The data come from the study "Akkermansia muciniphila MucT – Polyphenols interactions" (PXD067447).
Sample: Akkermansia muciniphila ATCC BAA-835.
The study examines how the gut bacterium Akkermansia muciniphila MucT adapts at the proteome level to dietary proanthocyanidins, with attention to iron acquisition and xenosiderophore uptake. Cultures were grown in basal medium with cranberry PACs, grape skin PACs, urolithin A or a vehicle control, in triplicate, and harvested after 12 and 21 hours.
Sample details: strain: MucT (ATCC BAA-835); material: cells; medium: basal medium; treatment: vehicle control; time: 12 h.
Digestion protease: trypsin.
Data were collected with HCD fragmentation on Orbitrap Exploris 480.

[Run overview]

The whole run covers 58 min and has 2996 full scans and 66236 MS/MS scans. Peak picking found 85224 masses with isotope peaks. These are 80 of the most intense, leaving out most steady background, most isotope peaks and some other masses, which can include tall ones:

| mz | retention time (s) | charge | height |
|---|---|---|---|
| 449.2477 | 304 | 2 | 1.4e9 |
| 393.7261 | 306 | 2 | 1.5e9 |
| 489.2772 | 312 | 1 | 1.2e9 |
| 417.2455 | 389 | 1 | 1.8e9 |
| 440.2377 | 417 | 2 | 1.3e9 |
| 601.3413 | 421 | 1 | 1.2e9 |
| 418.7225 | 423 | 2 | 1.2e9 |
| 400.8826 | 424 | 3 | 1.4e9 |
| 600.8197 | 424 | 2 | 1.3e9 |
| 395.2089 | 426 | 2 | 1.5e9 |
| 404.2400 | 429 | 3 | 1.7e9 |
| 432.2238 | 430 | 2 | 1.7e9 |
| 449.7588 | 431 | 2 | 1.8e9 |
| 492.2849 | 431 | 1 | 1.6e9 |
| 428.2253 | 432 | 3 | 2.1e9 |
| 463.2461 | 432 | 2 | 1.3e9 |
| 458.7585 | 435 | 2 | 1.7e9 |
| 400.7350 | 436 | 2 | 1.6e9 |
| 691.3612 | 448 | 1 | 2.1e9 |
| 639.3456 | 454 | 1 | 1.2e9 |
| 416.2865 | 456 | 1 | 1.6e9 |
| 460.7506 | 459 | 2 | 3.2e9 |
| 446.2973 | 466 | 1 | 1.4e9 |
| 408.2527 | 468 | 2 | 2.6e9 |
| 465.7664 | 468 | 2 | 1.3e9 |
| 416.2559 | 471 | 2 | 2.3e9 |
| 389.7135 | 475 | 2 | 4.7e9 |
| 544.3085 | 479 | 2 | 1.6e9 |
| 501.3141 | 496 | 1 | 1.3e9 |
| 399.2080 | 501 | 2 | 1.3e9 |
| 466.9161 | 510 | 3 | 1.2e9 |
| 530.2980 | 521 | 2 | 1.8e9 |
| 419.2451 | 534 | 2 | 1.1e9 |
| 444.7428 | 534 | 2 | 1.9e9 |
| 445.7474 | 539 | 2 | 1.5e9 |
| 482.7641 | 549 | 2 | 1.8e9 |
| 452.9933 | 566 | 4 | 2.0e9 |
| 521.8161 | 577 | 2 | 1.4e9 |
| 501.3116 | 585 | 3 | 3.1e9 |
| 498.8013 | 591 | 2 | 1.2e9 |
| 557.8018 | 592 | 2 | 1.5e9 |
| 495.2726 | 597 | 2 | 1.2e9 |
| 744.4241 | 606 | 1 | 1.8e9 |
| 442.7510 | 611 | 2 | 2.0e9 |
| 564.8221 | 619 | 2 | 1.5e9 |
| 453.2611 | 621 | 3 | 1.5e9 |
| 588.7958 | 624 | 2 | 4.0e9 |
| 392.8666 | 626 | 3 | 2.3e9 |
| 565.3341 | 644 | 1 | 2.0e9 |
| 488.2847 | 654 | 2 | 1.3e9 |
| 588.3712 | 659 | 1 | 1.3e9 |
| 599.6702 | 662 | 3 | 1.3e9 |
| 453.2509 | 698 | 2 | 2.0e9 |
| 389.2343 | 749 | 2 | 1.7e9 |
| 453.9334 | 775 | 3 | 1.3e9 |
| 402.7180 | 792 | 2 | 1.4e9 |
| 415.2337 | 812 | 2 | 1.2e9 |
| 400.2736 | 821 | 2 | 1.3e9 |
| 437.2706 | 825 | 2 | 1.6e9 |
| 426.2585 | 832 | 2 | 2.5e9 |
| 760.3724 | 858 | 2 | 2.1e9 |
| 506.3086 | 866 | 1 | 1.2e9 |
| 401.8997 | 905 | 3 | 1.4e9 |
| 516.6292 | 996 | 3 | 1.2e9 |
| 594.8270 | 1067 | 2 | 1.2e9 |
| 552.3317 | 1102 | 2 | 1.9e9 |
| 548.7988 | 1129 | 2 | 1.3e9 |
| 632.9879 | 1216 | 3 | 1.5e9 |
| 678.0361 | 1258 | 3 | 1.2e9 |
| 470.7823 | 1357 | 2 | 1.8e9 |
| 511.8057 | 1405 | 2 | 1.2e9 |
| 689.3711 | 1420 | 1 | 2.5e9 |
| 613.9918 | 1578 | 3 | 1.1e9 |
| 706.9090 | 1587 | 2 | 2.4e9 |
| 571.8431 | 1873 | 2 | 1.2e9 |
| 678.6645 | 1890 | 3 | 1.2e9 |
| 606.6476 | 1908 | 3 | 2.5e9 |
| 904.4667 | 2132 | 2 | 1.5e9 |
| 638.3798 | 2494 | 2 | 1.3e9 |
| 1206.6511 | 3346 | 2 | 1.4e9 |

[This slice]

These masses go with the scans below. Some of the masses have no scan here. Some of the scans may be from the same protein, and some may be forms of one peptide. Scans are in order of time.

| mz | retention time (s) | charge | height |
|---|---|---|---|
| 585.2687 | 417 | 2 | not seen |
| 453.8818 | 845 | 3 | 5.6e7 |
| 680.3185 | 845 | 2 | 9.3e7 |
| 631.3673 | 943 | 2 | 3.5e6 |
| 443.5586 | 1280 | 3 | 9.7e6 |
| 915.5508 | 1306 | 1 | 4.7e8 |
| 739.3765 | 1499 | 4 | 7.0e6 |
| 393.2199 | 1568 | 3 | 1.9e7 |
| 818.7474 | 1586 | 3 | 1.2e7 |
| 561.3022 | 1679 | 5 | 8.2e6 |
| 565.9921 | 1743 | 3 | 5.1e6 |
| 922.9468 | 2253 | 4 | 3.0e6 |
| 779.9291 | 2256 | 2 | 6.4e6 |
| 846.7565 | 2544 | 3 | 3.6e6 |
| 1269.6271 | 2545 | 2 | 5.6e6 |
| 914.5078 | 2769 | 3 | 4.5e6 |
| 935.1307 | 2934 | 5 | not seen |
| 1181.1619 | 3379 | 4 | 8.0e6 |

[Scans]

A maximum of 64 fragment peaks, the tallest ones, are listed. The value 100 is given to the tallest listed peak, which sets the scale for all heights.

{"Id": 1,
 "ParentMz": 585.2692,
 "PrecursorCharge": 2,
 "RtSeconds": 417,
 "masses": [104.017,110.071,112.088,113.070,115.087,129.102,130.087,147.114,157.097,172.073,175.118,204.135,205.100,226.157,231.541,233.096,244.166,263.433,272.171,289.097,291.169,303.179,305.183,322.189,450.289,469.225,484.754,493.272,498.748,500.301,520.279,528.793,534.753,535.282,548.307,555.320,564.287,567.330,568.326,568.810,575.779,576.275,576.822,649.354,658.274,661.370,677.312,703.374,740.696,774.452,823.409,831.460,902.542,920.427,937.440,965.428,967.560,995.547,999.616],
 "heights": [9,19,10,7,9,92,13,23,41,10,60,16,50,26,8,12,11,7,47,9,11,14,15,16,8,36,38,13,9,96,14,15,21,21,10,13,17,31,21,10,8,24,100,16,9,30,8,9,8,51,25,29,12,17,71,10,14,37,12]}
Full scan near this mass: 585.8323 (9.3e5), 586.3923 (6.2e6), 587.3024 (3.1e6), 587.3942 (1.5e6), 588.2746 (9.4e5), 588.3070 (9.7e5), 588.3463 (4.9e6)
Likeliest peptide: TMNC(pam)TDKTGK (90%)
Protein: DNA topoisomerase (ATP-hydrolyzing) (Amuc_1286, B2URM6)
Annotation: y1-H2O 129.10, y8 937.44, a2 205.10, y8^2+ 469.23, y7 823.41, y1 147.11, y9^2+ 534.75, y8-NH3 920.43, y6 649.35, y2 204.14, y3 305.18, y1-NH3 130.09, b2 233.10, y5 548.31

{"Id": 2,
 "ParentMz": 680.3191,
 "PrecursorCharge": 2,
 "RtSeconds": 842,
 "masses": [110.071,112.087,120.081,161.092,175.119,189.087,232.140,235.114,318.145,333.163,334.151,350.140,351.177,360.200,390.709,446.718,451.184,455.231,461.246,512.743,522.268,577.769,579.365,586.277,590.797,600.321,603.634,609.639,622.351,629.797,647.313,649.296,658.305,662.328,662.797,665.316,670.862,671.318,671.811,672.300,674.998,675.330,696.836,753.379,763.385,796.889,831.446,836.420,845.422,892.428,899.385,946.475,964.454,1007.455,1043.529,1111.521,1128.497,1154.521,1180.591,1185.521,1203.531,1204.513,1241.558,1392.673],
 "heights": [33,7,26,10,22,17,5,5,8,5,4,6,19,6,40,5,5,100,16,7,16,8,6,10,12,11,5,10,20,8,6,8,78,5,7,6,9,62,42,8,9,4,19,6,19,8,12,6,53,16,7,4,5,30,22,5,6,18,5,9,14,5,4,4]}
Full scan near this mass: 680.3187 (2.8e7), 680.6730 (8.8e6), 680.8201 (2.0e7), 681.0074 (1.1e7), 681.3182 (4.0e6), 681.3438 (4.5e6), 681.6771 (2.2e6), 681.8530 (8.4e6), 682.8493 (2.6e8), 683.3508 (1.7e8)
Likeliest peptide: TSFDEYRTQGR (99%)
Protein: DNA topoisomerase (ATP-hydrolyzing) (Amuc_1286, B2URM6)
Annotation: y7^2+ 455.23, parent-H2O^2+ 671.32, parent-NH3^2+ 671.81, y6^2+ 390.71, y8-NH3 1007.46, Imm-F 120.08, y1 175.12, y6-NH3 763.39, y9-NH3 1154.52, b2 189.09, y7-NH3 892.43, y4 461.25, y5-NH3 600.32, y9^2+ 586.28, a2 161.09, b10 1185.52, y10^2+ 629.80, y9-NH3^2+ 577.77, b3-H2O 318.15, y8^2+ 512.74, Imm-R-NH3 112.09, b7 899.39, y3 360.20, b9 1128.50, y2 232.14, b4 451.18, y7-NH3^2+ 446.72, y10-NH3 1241.56
Likely also present: VNHPSLPDHPDHDLYKR (3+), giving b3 351.18, y4 579.37, y6 831.45, y7 946.48, y8 1043.53, y9 1180.59, y11 1392.67

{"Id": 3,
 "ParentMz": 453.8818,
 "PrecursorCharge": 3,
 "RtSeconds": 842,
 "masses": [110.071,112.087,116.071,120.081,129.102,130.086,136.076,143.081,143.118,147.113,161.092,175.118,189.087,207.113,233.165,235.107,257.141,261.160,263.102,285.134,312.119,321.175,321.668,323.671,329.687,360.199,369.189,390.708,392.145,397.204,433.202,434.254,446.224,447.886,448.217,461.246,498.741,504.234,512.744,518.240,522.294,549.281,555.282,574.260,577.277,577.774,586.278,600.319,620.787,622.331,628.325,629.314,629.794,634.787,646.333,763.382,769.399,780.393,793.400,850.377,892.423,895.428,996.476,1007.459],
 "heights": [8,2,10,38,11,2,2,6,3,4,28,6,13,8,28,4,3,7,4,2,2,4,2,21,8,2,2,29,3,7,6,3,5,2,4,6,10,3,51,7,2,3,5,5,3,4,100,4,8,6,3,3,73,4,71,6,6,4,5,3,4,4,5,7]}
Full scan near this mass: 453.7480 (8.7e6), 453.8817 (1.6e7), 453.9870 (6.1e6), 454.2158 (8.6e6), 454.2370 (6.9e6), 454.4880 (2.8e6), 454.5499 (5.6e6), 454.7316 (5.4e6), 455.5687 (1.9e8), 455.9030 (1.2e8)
Same neutral mass as scan 2, in a different charge state and at about the same time. The peaks in common include scan 2's b2, y1, y3, y4, y6^2+, y8^2+, y9^2+ and y10^2+.
Likeliest peptide: TSFDEYRTQGR (99%)
Protein: DNA topoisomerase (ATP-hydrolyzing) (Amuc_1286, B2URM6)
Annotation: y9^2+ 586.28, y10^2+ 629.79, y8^2+ 512.74, Imm-F 120.08, y6^2+ 390.71, a2 161.09, b2 189.09, internal SF-CO 207.11, y10-H2O^2+ 620.79, y8-NH3 1007.46, y1 175.12, y6-NH3 763.38, y4 461.25, y7-H2O^2+ 446.22, internal SF 235.11, y7-NH3 892.42, internal FD 263.10, y5-NH3 600.32, y8-NH3^2+ 504.23, internal YRTQ 549.28, y9-H2O^2+ 577.28, internal FDE 392.15, Imm-Y 136.08, Imm-R-NH3 112.09, y3 360.20

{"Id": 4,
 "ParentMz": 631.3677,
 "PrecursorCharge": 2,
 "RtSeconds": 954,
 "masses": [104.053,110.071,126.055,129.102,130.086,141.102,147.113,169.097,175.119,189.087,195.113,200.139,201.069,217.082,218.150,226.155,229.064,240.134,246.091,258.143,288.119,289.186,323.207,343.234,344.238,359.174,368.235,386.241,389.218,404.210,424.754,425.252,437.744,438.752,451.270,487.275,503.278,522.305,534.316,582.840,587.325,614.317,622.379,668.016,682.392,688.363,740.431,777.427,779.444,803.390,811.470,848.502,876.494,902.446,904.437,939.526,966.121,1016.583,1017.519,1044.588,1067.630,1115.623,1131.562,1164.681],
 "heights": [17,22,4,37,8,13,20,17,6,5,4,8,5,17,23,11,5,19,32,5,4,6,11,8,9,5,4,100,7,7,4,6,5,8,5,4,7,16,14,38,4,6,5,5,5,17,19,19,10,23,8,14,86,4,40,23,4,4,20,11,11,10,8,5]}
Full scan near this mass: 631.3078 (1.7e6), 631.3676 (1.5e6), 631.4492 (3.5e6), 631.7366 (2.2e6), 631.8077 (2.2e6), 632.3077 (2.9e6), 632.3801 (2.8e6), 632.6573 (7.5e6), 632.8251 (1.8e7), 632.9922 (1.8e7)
Likeliest peptide: K(ac)SKPAELYRK (25%)
Protein: Uncharacterized protein (CXU22_02950, A0A2N8HER8), if the peptide is right
Annotation: b3 386.24, y7 876.49, y1-H2O 129.10, y1 147.11, b2-H2O 240.13, y6 779.44, b9 1115.62, y1-NH3 130.09, y7^2+ 438.75, b2 258.14, b3-H2O 368.24

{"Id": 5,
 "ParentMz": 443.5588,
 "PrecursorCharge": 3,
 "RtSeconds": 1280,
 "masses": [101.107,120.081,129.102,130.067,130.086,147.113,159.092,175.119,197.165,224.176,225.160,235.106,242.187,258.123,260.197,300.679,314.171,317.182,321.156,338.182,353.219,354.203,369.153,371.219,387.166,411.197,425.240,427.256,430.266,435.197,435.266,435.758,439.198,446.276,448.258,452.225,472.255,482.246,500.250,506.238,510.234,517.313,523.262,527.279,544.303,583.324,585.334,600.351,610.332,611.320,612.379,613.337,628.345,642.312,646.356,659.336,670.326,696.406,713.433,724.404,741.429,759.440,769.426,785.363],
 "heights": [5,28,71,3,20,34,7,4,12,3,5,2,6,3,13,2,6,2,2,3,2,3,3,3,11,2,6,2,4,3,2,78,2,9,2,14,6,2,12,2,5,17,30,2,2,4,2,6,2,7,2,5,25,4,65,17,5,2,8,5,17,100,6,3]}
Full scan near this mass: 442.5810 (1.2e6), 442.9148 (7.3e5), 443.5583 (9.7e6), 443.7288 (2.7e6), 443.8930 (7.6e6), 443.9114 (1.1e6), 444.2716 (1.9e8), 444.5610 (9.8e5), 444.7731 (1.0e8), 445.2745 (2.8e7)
Likeliest peptide: KTSLNDFANYR (99%)
Protein: DNA topoisomerase (ATP-hydrolyzing) (Amuc_1286, B2URM6)
Annotation: y4 523.26, Imm-F 120.08, b6 659.34, y3 452.23, a1 101.11, y5 670.33, y1 175.12, b4 430.27, b6-NH3 642.31, y2 338.18, y3-NH3 435.20, y6 785.36, y2-NH3 321.16, y4-NH3 506.24, b5-NH3 527.28, b5 544.30, b3 317.18
Likely also present: KLEAWLK (2+), giving y1 147.11, b2 242.19, y2 260.20, y3 446.28, y4 517.31, b5 628.35, y5 646.36, b6 741.43, y6 759.44

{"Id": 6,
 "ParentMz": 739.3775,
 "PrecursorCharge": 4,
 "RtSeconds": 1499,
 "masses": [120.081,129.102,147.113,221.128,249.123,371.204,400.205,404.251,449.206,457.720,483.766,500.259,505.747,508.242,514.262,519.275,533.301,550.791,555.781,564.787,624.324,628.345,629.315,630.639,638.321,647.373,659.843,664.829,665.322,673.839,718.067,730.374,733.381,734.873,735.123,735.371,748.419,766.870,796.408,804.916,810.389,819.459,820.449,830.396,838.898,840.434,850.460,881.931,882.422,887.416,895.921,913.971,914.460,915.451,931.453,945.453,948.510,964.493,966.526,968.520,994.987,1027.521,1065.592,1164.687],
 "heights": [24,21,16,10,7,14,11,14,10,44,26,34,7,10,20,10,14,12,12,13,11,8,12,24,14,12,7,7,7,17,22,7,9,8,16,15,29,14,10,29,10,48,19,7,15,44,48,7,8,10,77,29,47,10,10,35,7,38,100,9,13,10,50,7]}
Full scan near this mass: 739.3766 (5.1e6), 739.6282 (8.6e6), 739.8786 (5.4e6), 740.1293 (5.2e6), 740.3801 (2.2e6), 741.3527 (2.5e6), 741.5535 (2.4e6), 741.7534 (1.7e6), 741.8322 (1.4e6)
Likeliest peptide: RVDEKGNDITFAEGSGNVVFATKDGTVK (99%)
Protein: DNA topoisomerase (ATP-hydrolyzing) (Amuc_1286, B2URM6)
Annotation: y9 966.53, b17^2+ 895.92, y10 1065.59, y8 819.46, y17^2+ 840.43, b8^2+ 457.72, y19^2+ 964.49, b18^2+ 945.45, y16^2+ 804.92, y18^2+ 913.97, y7 748.42, y9^2+ 483.77, b18^3+ 630.64, b2-NH3^2+ 120.08, y1-H2O 129.10, b9^2+ 514.26, b12^2+ 673.84, y1 147.11, parent-NH3^4+ 735.12, parent-NH3^4+ 13C 735.37, b16^2+ 838.90, y4 404.25, b3 371.20, b11^2+ 638.32, b14^2+ 766.87, y10^2+ 533.30, b10^2+ 564.79, b19^2+ 994.99, b11-H2O^2+ 629.32, y6 647.37, b10-H2O^2+ 555.78, b7^2+ 400.21, b8-NH3^2+ 449.21, internal TF-CO 221.13, y5 519.28, b15^2+ 810.39, b9 1027.52, y16-NH3^2+ 796.41, parent-H2O^4+ 734.87, b5 628.35, y9-H2O 948.51, b12-H2O^2+ 664.83, b12-NH3^2+ 665.32, b9-NH3^2+ 505.75, internal TF 249.12

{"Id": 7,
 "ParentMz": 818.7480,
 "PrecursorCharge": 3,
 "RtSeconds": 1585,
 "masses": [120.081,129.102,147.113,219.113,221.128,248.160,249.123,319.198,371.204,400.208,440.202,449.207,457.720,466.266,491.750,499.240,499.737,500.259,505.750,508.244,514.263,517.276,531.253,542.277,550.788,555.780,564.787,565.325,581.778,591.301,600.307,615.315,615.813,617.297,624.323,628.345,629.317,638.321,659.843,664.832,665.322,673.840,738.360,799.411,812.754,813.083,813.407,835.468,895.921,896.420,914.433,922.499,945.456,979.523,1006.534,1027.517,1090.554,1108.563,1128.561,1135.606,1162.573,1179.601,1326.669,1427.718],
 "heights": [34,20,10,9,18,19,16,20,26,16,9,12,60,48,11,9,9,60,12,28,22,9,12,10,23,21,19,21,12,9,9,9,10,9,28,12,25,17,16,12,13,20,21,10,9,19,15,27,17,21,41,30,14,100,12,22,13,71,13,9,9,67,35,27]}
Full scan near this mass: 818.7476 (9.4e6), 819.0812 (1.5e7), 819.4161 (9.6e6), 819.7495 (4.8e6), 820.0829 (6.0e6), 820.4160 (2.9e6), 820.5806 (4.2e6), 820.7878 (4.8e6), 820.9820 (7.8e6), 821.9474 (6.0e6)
Against scan 6, the neutral mass is about 500.26 Da lighter. Shared peaks include scan 6's b9, b9^2+, b10^2+, b11^2+, b12^2+, b17^2+, b18^2+ and y1. Shifted by that mass: that scan's y7 to 248.16 (y2 here), y8 to 319.20 (y3 here), y9 to 466.27 (y4 here).
Likeliest peptide: RVDEKGNDITFAEGSGNVVFATK (99%)
Protein: DNA topoisomerase (ATP-hydrolyzing) (Amuc_1286, B2URM6)
Annotation: y10 979.52, y11 1108.56, y12 1179.60, b8^2+ 457.72, y4 466.27, b8 914.43, y13 1326.67, b2-NH3^2+ 120.08, y9 922.50, y8 835.47, y14 1427.72, b3 371.20, b11-H2O^2+ 629.32, b9^2+ 514.26, b9 1027.52, b10-H2O^2+ 555.78, b13^2+ 738.36, b8-H2O 896.42, b12^2+ 673.84, y3 319.20, y1-H2O 129.10, b10^2+ 564.79, y2 248.16, internal TF-CO 221.13, b11^2+ 638.32, b17^2+ 895.92, internal TF 249.12, b7^2+ 400.21, b18^2+ 945.46, b12-NH3^2+ 665.32, b10 1128.56, y11-H2O 1090.55, b8-NH3^2+ 449.21, b9-NH3^2+ 505.75, b5 628.35, b12-H2O^2+ 664.83, b7 799.41, y1 147.11, internal FA 219.11, y12-NH3 1162.57

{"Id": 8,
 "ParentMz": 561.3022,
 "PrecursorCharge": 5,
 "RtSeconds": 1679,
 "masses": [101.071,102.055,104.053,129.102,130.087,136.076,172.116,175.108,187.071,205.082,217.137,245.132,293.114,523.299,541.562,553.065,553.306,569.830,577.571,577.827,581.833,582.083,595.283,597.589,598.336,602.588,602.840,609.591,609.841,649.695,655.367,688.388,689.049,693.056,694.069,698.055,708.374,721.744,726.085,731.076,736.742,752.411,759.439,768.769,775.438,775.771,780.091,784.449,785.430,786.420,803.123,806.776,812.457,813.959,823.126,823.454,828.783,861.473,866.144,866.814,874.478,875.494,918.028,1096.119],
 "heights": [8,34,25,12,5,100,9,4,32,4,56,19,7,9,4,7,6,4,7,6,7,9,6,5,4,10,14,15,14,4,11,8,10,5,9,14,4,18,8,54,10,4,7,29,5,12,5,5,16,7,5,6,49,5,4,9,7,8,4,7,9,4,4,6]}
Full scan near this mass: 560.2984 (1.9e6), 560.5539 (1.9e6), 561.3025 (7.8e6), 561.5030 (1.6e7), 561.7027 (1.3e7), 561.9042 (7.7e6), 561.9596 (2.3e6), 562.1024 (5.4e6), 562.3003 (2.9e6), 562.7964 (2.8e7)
Likeliest peptide: none found

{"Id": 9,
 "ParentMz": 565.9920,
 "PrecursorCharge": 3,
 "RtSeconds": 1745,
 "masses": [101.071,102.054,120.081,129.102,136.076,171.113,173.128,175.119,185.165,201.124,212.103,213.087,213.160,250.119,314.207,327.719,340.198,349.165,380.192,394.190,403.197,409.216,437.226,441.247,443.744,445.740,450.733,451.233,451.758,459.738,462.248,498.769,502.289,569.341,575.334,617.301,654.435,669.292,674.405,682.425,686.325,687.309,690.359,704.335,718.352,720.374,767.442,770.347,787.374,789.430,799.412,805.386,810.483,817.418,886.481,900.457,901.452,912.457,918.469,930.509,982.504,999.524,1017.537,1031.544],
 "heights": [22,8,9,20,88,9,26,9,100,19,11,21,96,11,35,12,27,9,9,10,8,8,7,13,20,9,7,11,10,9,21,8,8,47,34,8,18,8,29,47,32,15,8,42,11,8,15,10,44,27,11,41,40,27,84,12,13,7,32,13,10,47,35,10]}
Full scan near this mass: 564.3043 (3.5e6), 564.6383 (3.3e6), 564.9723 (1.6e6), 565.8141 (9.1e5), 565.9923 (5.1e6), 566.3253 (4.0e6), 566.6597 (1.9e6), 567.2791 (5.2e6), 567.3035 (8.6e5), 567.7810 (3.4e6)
Likeliest peptide: no confident match

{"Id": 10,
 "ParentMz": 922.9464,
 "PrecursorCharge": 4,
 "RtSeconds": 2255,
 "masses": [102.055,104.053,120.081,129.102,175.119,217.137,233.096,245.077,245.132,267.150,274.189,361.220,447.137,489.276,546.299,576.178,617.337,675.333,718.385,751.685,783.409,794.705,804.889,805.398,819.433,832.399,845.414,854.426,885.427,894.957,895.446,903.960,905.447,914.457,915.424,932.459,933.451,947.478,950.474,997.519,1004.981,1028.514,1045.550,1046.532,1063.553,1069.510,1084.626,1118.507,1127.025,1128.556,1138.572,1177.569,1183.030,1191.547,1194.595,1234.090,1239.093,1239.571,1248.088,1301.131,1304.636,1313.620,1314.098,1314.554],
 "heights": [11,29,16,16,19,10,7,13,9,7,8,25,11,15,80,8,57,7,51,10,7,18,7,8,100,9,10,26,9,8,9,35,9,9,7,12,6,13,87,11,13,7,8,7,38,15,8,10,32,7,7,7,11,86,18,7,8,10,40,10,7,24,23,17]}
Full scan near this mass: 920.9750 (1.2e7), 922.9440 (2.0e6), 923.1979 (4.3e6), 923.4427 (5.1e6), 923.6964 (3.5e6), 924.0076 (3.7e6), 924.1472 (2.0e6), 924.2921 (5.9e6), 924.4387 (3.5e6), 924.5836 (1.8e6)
Likeliest peptide: TMNC(pam)TDKTGKVVSATVVSDEDELMLMTTAGQSVR (65%)
Protein: DNA topoisomerase (ATP-hydrolyzing) (Amuc_1286, B2URM6), if the peptide is right
Annotation: y8 819.43, y9 950.47, b22^2+ 1191.55, y5 546.30, y6 617.34, y7 718.39, b23^2+ 1248.09, y10 1063.55, b17^2+ 903.96, b21^2+ 1127.03, Imm-M 104.05, b16^2+ 854.43, y3 361.22, b24^2+ 1313.62, y1 175.12, b22^3+ 794.71, y11 1194.60, y4 489.28, b20^2+ 1069.51, b19^2+ 1004.98, b18^2+ 947.48, internal DE 245.08, y9-H2O 932.46, b22-NH3^2+ 1183.03, internal SDED 447.14, Imm-E 102.06, b16-H2O^2+ 845.41, b23-NH3^2+ 1239.57, b21^3+ 751.69, internal LM-CO 217.14, b21-NH3^2+ 1118.51, b17-NH3^2+ 895.45, b23^3+ 832.40, internal LM 245.13, b17-H2O^2+ 894.96, y2 274.19, b15^2+ 13C 805.40, b23-H2O^2+ 1239.09, y10-H2O 1045.55, b2 233.10, y10-NH3 1046.53, y11-NH3 1177.57, b12^2+ 675.33, b15^2+ 804.89, y9-NH3 933.45

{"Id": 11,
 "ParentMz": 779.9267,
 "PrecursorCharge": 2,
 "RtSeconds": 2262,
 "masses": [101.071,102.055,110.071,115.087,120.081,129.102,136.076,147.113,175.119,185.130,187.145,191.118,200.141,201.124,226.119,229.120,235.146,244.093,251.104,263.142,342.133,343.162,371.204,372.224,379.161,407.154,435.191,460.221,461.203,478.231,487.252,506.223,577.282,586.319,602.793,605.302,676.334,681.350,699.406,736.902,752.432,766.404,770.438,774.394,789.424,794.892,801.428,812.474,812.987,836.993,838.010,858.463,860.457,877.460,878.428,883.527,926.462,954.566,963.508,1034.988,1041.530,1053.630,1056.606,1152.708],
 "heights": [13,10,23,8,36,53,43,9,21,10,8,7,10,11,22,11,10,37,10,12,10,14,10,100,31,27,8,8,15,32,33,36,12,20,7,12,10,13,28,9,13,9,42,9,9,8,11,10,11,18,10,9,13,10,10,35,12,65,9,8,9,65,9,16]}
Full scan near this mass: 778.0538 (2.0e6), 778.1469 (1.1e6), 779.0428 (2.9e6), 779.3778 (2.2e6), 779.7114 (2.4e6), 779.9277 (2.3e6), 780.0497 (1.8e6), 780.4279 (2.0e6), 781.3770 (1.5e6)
Likeliest peptide: AGDYVVALAIVDPQK (99%)
Protein: DNA topoisomerase (ATP-hydrolyzing) (Amuc_1286, B2URM6)
Annotation: y3 372.22, y10 1053.63, y9 954.57, y1-H2O 129.10, Imm-Y 136.08, y7 770.44, b3 244.09, b5 506.22, y8 883.53, y4 487.25, a5 478.23, a4 379.16, y6 699.41, b4 407.15, internal PQ 226.12, y5 586.32, y11 1152.71, y7-H2O 752.43, a2 101.07, b9 860.46, b6 605.30, internal YV 263.14, internal YV-CO 235.15, b7 676.33, internal AL 185.13, y1 147.11, b8 789.42, internal GDYV 435.19

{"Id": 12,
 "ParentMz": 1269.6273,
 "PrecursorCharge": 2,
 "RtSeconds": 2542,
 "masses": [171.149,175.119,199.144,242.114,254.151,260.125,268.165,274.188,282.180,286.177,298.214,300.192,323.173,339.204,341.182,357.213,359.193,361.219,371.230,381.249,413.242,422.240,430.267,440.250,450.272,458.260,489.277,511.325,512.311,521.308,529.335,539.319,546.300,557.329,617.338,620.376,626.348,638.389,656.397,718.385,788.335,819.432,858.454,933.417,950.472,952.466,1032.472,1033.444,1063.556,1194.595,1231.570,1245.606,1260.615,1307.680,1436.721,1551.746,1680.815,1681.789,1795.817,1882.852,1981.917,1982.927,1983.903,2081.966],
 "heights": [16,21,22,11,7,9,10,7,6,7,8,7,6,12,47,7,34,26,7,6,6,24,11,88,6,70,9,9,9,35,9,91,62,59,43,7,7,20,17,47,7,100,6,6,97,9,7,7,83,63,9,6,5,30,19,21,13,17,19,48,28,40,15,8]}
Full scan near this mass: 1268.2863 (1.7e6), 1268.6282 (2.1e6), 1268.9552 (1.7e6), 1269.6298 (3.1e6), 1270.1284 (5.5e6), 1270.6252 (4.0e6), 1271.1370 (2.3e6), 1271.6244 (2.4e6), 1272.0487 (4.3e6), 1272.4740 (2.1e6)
Likeliest peptide: VVSATVVSDEDELMLMTTAGQSVR (99%)
Protein: DNA topoisomerase (ATP-hydrolyzing) (Amuc_1286, B2URM6)
Annotation: y8 819.43, y9 950.47, b6-H2O 539.32, b5-H2O 440.25, y10 1063.56, b5 458.26, y11 1194.60, y5 546.30, b6 557.33, y17 1882.85, y7 718.39, y6 617.34, y18 13C 1982.93, internal VSAT 359.19, y12 1307.68, y18 1981.92, y3 361.22, b2 199.14, y1 175.12, y14 1551.75, b7-H2O 638.39, y13 1436.72, y16 1795.82, b7 656.40, a2 171.15, b4-H2O 339.20, a5 430.27, internal SAT-H2O 242.11, b3-H2O 268.17, internal SAT 260.13, y4 489.28, b12 1231.57, a6 529.34, y2 274.19, b4 357.21, b3 286.18, internal TVV 300.19, internal ATVV 371.23, y17-NH3^2+ 933.42, internal TVV-H2O 282.18, b9 858.45, parent-H2O^2+ 1260.62

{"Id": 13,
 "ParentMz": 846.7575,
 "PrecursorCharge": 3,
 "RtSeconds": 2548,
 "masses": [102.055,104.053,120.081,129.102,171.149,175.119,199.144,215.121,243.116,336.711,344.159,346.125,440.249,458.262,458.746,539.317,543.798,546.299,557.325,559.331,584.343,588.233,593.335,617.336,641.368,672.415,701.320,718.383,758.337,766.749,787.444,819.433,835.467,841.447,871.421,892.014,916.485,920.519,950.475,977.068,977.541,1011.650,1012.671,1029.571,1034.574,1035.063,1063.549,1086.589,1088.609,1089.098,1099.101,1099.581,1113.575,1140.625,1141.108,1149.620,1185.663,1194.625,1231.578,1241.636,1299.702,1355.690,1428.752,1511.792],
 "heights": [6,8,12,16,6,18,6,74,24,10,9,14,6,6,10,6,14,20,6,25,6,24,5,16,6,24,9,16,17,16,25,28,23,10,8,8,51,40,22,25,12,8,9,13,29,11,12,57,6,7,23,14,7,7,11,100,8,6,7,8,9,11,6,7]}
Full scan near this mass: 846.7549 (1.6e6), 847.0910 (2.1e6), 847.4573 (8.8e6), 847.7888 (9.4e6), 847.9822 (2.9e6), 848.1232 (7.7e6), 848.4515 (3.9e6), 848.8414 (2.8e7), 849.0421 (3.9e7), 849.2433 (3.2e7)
Same neutral mass as scan 12, in a different charge state and at about the same time. Recurring here: that scan's b12, y1, y5, y6, y7, y8, y9 and y10.
Likeliest peptide: VVSATVVSDEDELMLMTTAGQSVR (90%)
Protein: DNA topoisomerase (ATP-hydrolyzing) (Amuc_1286, B2URM6)
Annotation: y8 819.43, y9 950.48, y5 546.30, y1 175.12, y7 718.38, y6 617.34, y10 1063.55, Imm-M 104.05, b12 1231.58, a2 171.15, b5 458.26, b6-H2O 539.32, Imm-E 102.06, b5-H2O 440.25, b2 199.14, b6 557.33

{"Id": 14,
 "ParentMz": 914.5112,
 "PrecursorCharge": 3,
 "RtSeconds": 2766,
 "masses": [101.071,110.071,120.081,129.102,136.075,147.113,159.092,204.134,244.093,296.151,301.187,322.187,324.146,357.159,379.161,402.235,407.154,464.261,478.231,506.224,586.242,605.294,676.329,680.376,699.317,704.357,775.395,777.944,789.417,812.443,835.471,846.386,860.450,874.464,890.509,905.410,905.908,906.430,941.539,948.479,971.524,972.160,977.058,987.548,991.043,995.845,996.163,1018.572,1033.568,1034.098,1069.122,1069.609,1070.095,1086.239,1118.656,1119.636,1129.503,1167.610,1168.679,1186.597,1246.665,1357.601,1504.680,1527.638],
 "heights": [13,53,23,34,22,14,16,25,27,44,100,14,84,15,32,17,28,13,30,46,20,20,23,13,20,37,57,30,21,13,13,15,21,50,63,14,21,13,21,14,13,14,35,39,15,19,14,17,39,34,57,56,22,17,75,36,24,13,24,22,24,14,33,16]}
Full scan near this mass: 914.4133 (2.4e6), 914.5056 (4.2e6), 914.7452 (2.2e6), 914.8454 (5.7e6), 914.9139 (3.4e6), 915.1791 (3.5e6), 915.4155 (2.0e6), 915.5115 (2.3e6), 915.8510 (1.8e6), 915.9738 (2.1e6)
Against scan 11, the neutral mass is about 1182.67 Da heavier. Shared peaks include that scan's b3, b4, b5, b6, b7, b8, b9 and y1.
Likeliest peptide: AGDYVVALAIVDPQKTLLVASENGLGK (99%)
Protein: DNA topoisomerase (ATP-hydrolyzing) (Amuc_1286, B2URM6)
Annotation: y22^2+ 1118.66, y8 775.40, y21^2+ 1069.12, y9 874.46, b5 506.22, y10 987.55, y7 704.36, y19^2+ 977.06, y1-H2O 129.10, a4 379.16, y15^2+ 777.94, a5 478.23, b4 407.15, b3 244.09, y2 204.13, b7 676.33, Imm-Y 136.08, b9 860.45, y18^2+ 941.54, b8 789.42, b6 605.29, y1 147.11, b16-H2O^2+ 812.44, y16^2+ 835.47, a2 101.07
Likely also present: HWFDIFTDNCFTPGK (2+), giving y3 301.19, b2 324.15, y4 402.24, b4 586.24, y10 1129.50, y13 1504.68, b12 1527.64

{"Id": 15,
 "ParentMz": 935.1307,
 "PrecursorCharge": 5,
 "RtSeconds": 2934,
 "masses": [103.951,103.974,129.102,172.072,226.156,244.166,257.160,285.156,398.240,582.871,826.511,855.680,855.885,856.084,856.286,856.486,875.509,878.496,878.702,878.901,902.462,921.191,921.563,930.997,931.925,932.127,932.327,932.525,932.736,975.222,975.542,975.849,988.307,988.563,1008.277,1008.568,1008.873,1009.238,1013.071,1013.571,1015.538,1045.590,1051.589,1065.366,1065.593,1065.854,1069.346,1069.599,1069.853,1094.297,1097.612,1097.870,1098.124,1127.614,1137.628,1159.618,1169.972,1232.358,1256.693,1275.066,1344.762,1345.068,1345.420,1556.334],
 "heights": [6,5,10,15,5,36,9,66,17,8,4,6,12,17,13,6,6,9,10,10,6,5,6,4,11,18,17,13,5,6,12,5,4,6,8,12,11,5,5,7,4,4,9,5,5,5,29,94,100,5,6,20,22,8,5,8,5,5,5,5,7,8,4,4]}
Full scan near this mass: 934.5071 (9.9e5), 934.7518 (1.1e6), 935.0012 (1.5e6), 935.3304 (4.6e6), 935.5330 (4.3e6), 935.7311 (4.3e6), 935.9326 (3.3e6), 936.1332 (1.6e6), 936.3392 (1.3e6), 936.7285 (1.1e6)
Likeliest peptide: no confident match

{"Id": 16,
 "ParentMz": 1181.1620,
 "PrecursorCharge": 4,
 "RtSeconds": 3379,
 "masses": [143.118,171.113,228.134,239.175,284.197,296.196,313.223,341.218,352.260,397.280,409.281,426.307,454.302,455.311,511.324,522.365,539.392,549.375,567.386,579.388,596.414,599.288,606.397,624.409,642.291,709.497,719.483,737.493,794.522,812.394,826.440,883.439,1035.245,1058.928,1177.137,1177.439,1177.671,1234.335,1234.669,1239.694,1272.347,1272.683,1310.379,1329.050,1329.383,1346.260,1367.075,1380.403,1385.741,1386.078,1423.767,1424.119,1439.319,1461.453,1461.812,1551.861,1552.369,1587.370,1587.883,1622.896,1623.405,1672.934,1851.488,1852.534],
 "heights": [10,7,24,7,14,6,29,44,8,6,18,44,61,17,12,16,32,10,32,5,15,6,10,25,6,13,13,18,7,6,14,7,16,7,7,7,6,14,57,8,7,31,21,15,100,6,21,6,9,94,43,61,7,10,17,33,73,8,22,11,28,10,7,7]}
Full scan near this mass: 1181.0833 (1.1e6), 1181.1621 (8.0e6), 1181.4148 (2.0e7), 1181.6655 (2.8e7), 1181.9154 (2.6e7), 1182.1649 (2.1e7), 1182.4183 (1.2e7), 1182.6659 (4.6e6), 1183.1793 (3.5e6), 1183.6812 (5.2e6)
Likeliest peptide: no confident match

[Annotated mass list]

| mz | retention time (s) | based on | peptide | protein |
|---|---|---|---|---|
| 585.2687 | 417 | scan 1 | TMNC(pam)TDKTGK | DNA topoisomerase (ATP-hydrolyzing) (B2URM6) |
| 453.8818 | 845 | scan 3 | TSFDEYRTQGR | DNA topoisomerase (ATP-hydrolyzing) (B2URM6) |
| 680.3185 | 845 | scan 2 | TSFDEYRTQGR | DNA topoisomerase (ATP-hydrolyzing) (B2URM6) |
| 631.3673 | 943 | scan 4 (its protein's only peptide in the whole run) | K(ac)SKPAELYRK (only a guess) | Uncharacterized protein (A0A2N8HER8), if the peptide is right (rests on one peptide) |
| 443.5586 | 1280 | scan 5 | KTSLNDFANYR | DNA topoisomerase (ATP-hydrolyzing) (B2URM6) |
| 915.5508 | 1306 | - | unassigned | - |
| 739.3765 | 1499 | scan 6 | RVDEKGNDITFAEGSGNVVFATKDGTVK | DNA topoisomerase (ATP-hydrolyzing) (B2URM6) |
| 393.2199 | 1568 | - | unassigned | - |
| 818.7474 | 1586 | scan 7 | RVDEKGNDITFAEGSGNVVFATK | DNA topoisomerase (ATP-hydrolyzing) (B2URM6) |
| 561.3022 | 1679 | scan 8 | unassigned | - |
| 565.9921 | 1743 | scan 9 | unassigned | - |
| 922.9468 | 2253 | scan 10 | TMNC(pam)TDKTGKVVSATVVSDEDELMLMTTAGQSVR (uncertain) | DNA topoisomerase (ATP-hydrolyzing) (B2URM6), if the peptide is right |
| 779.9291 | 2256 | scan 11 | AGDYVVALAIVDPQK | DNA topoisomerase (ATP-hydrolyzing) (B2URM6) |
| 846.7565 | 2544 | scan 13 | VVSATVVSDEDELMLMTTAGQSVR | DNA topoisomerase (ATP-hydrolyzing) (B2URM6) |
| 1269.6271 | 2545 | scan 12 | VVSATVVSDEDELMLMTTAGQSVR | DNA topoisomerase (ATP-hydrolyzing) (B2URM6) |
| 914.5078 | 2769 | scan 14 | AGDYVVALAIVDPQKTLLVASENGLGK | DNA topoisomerase (ATP-hydrolyzing) (B2URM6) |
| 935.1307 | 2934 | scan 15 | unassigned | - |
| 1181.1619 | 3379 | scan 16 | unassigned | - |

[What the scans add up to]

- Scans 1, 2, 3, 5, 6, 7, 11, 12, 13 and 14: 8 peptides of DNA topoisomerase (ATP-hydrolyzing) (Amuc_1286, B2URM6). These scans cover residues 632-670, 731-757, 759-769 and 776-809 of its 873 residues. Scan 10 may belong here too.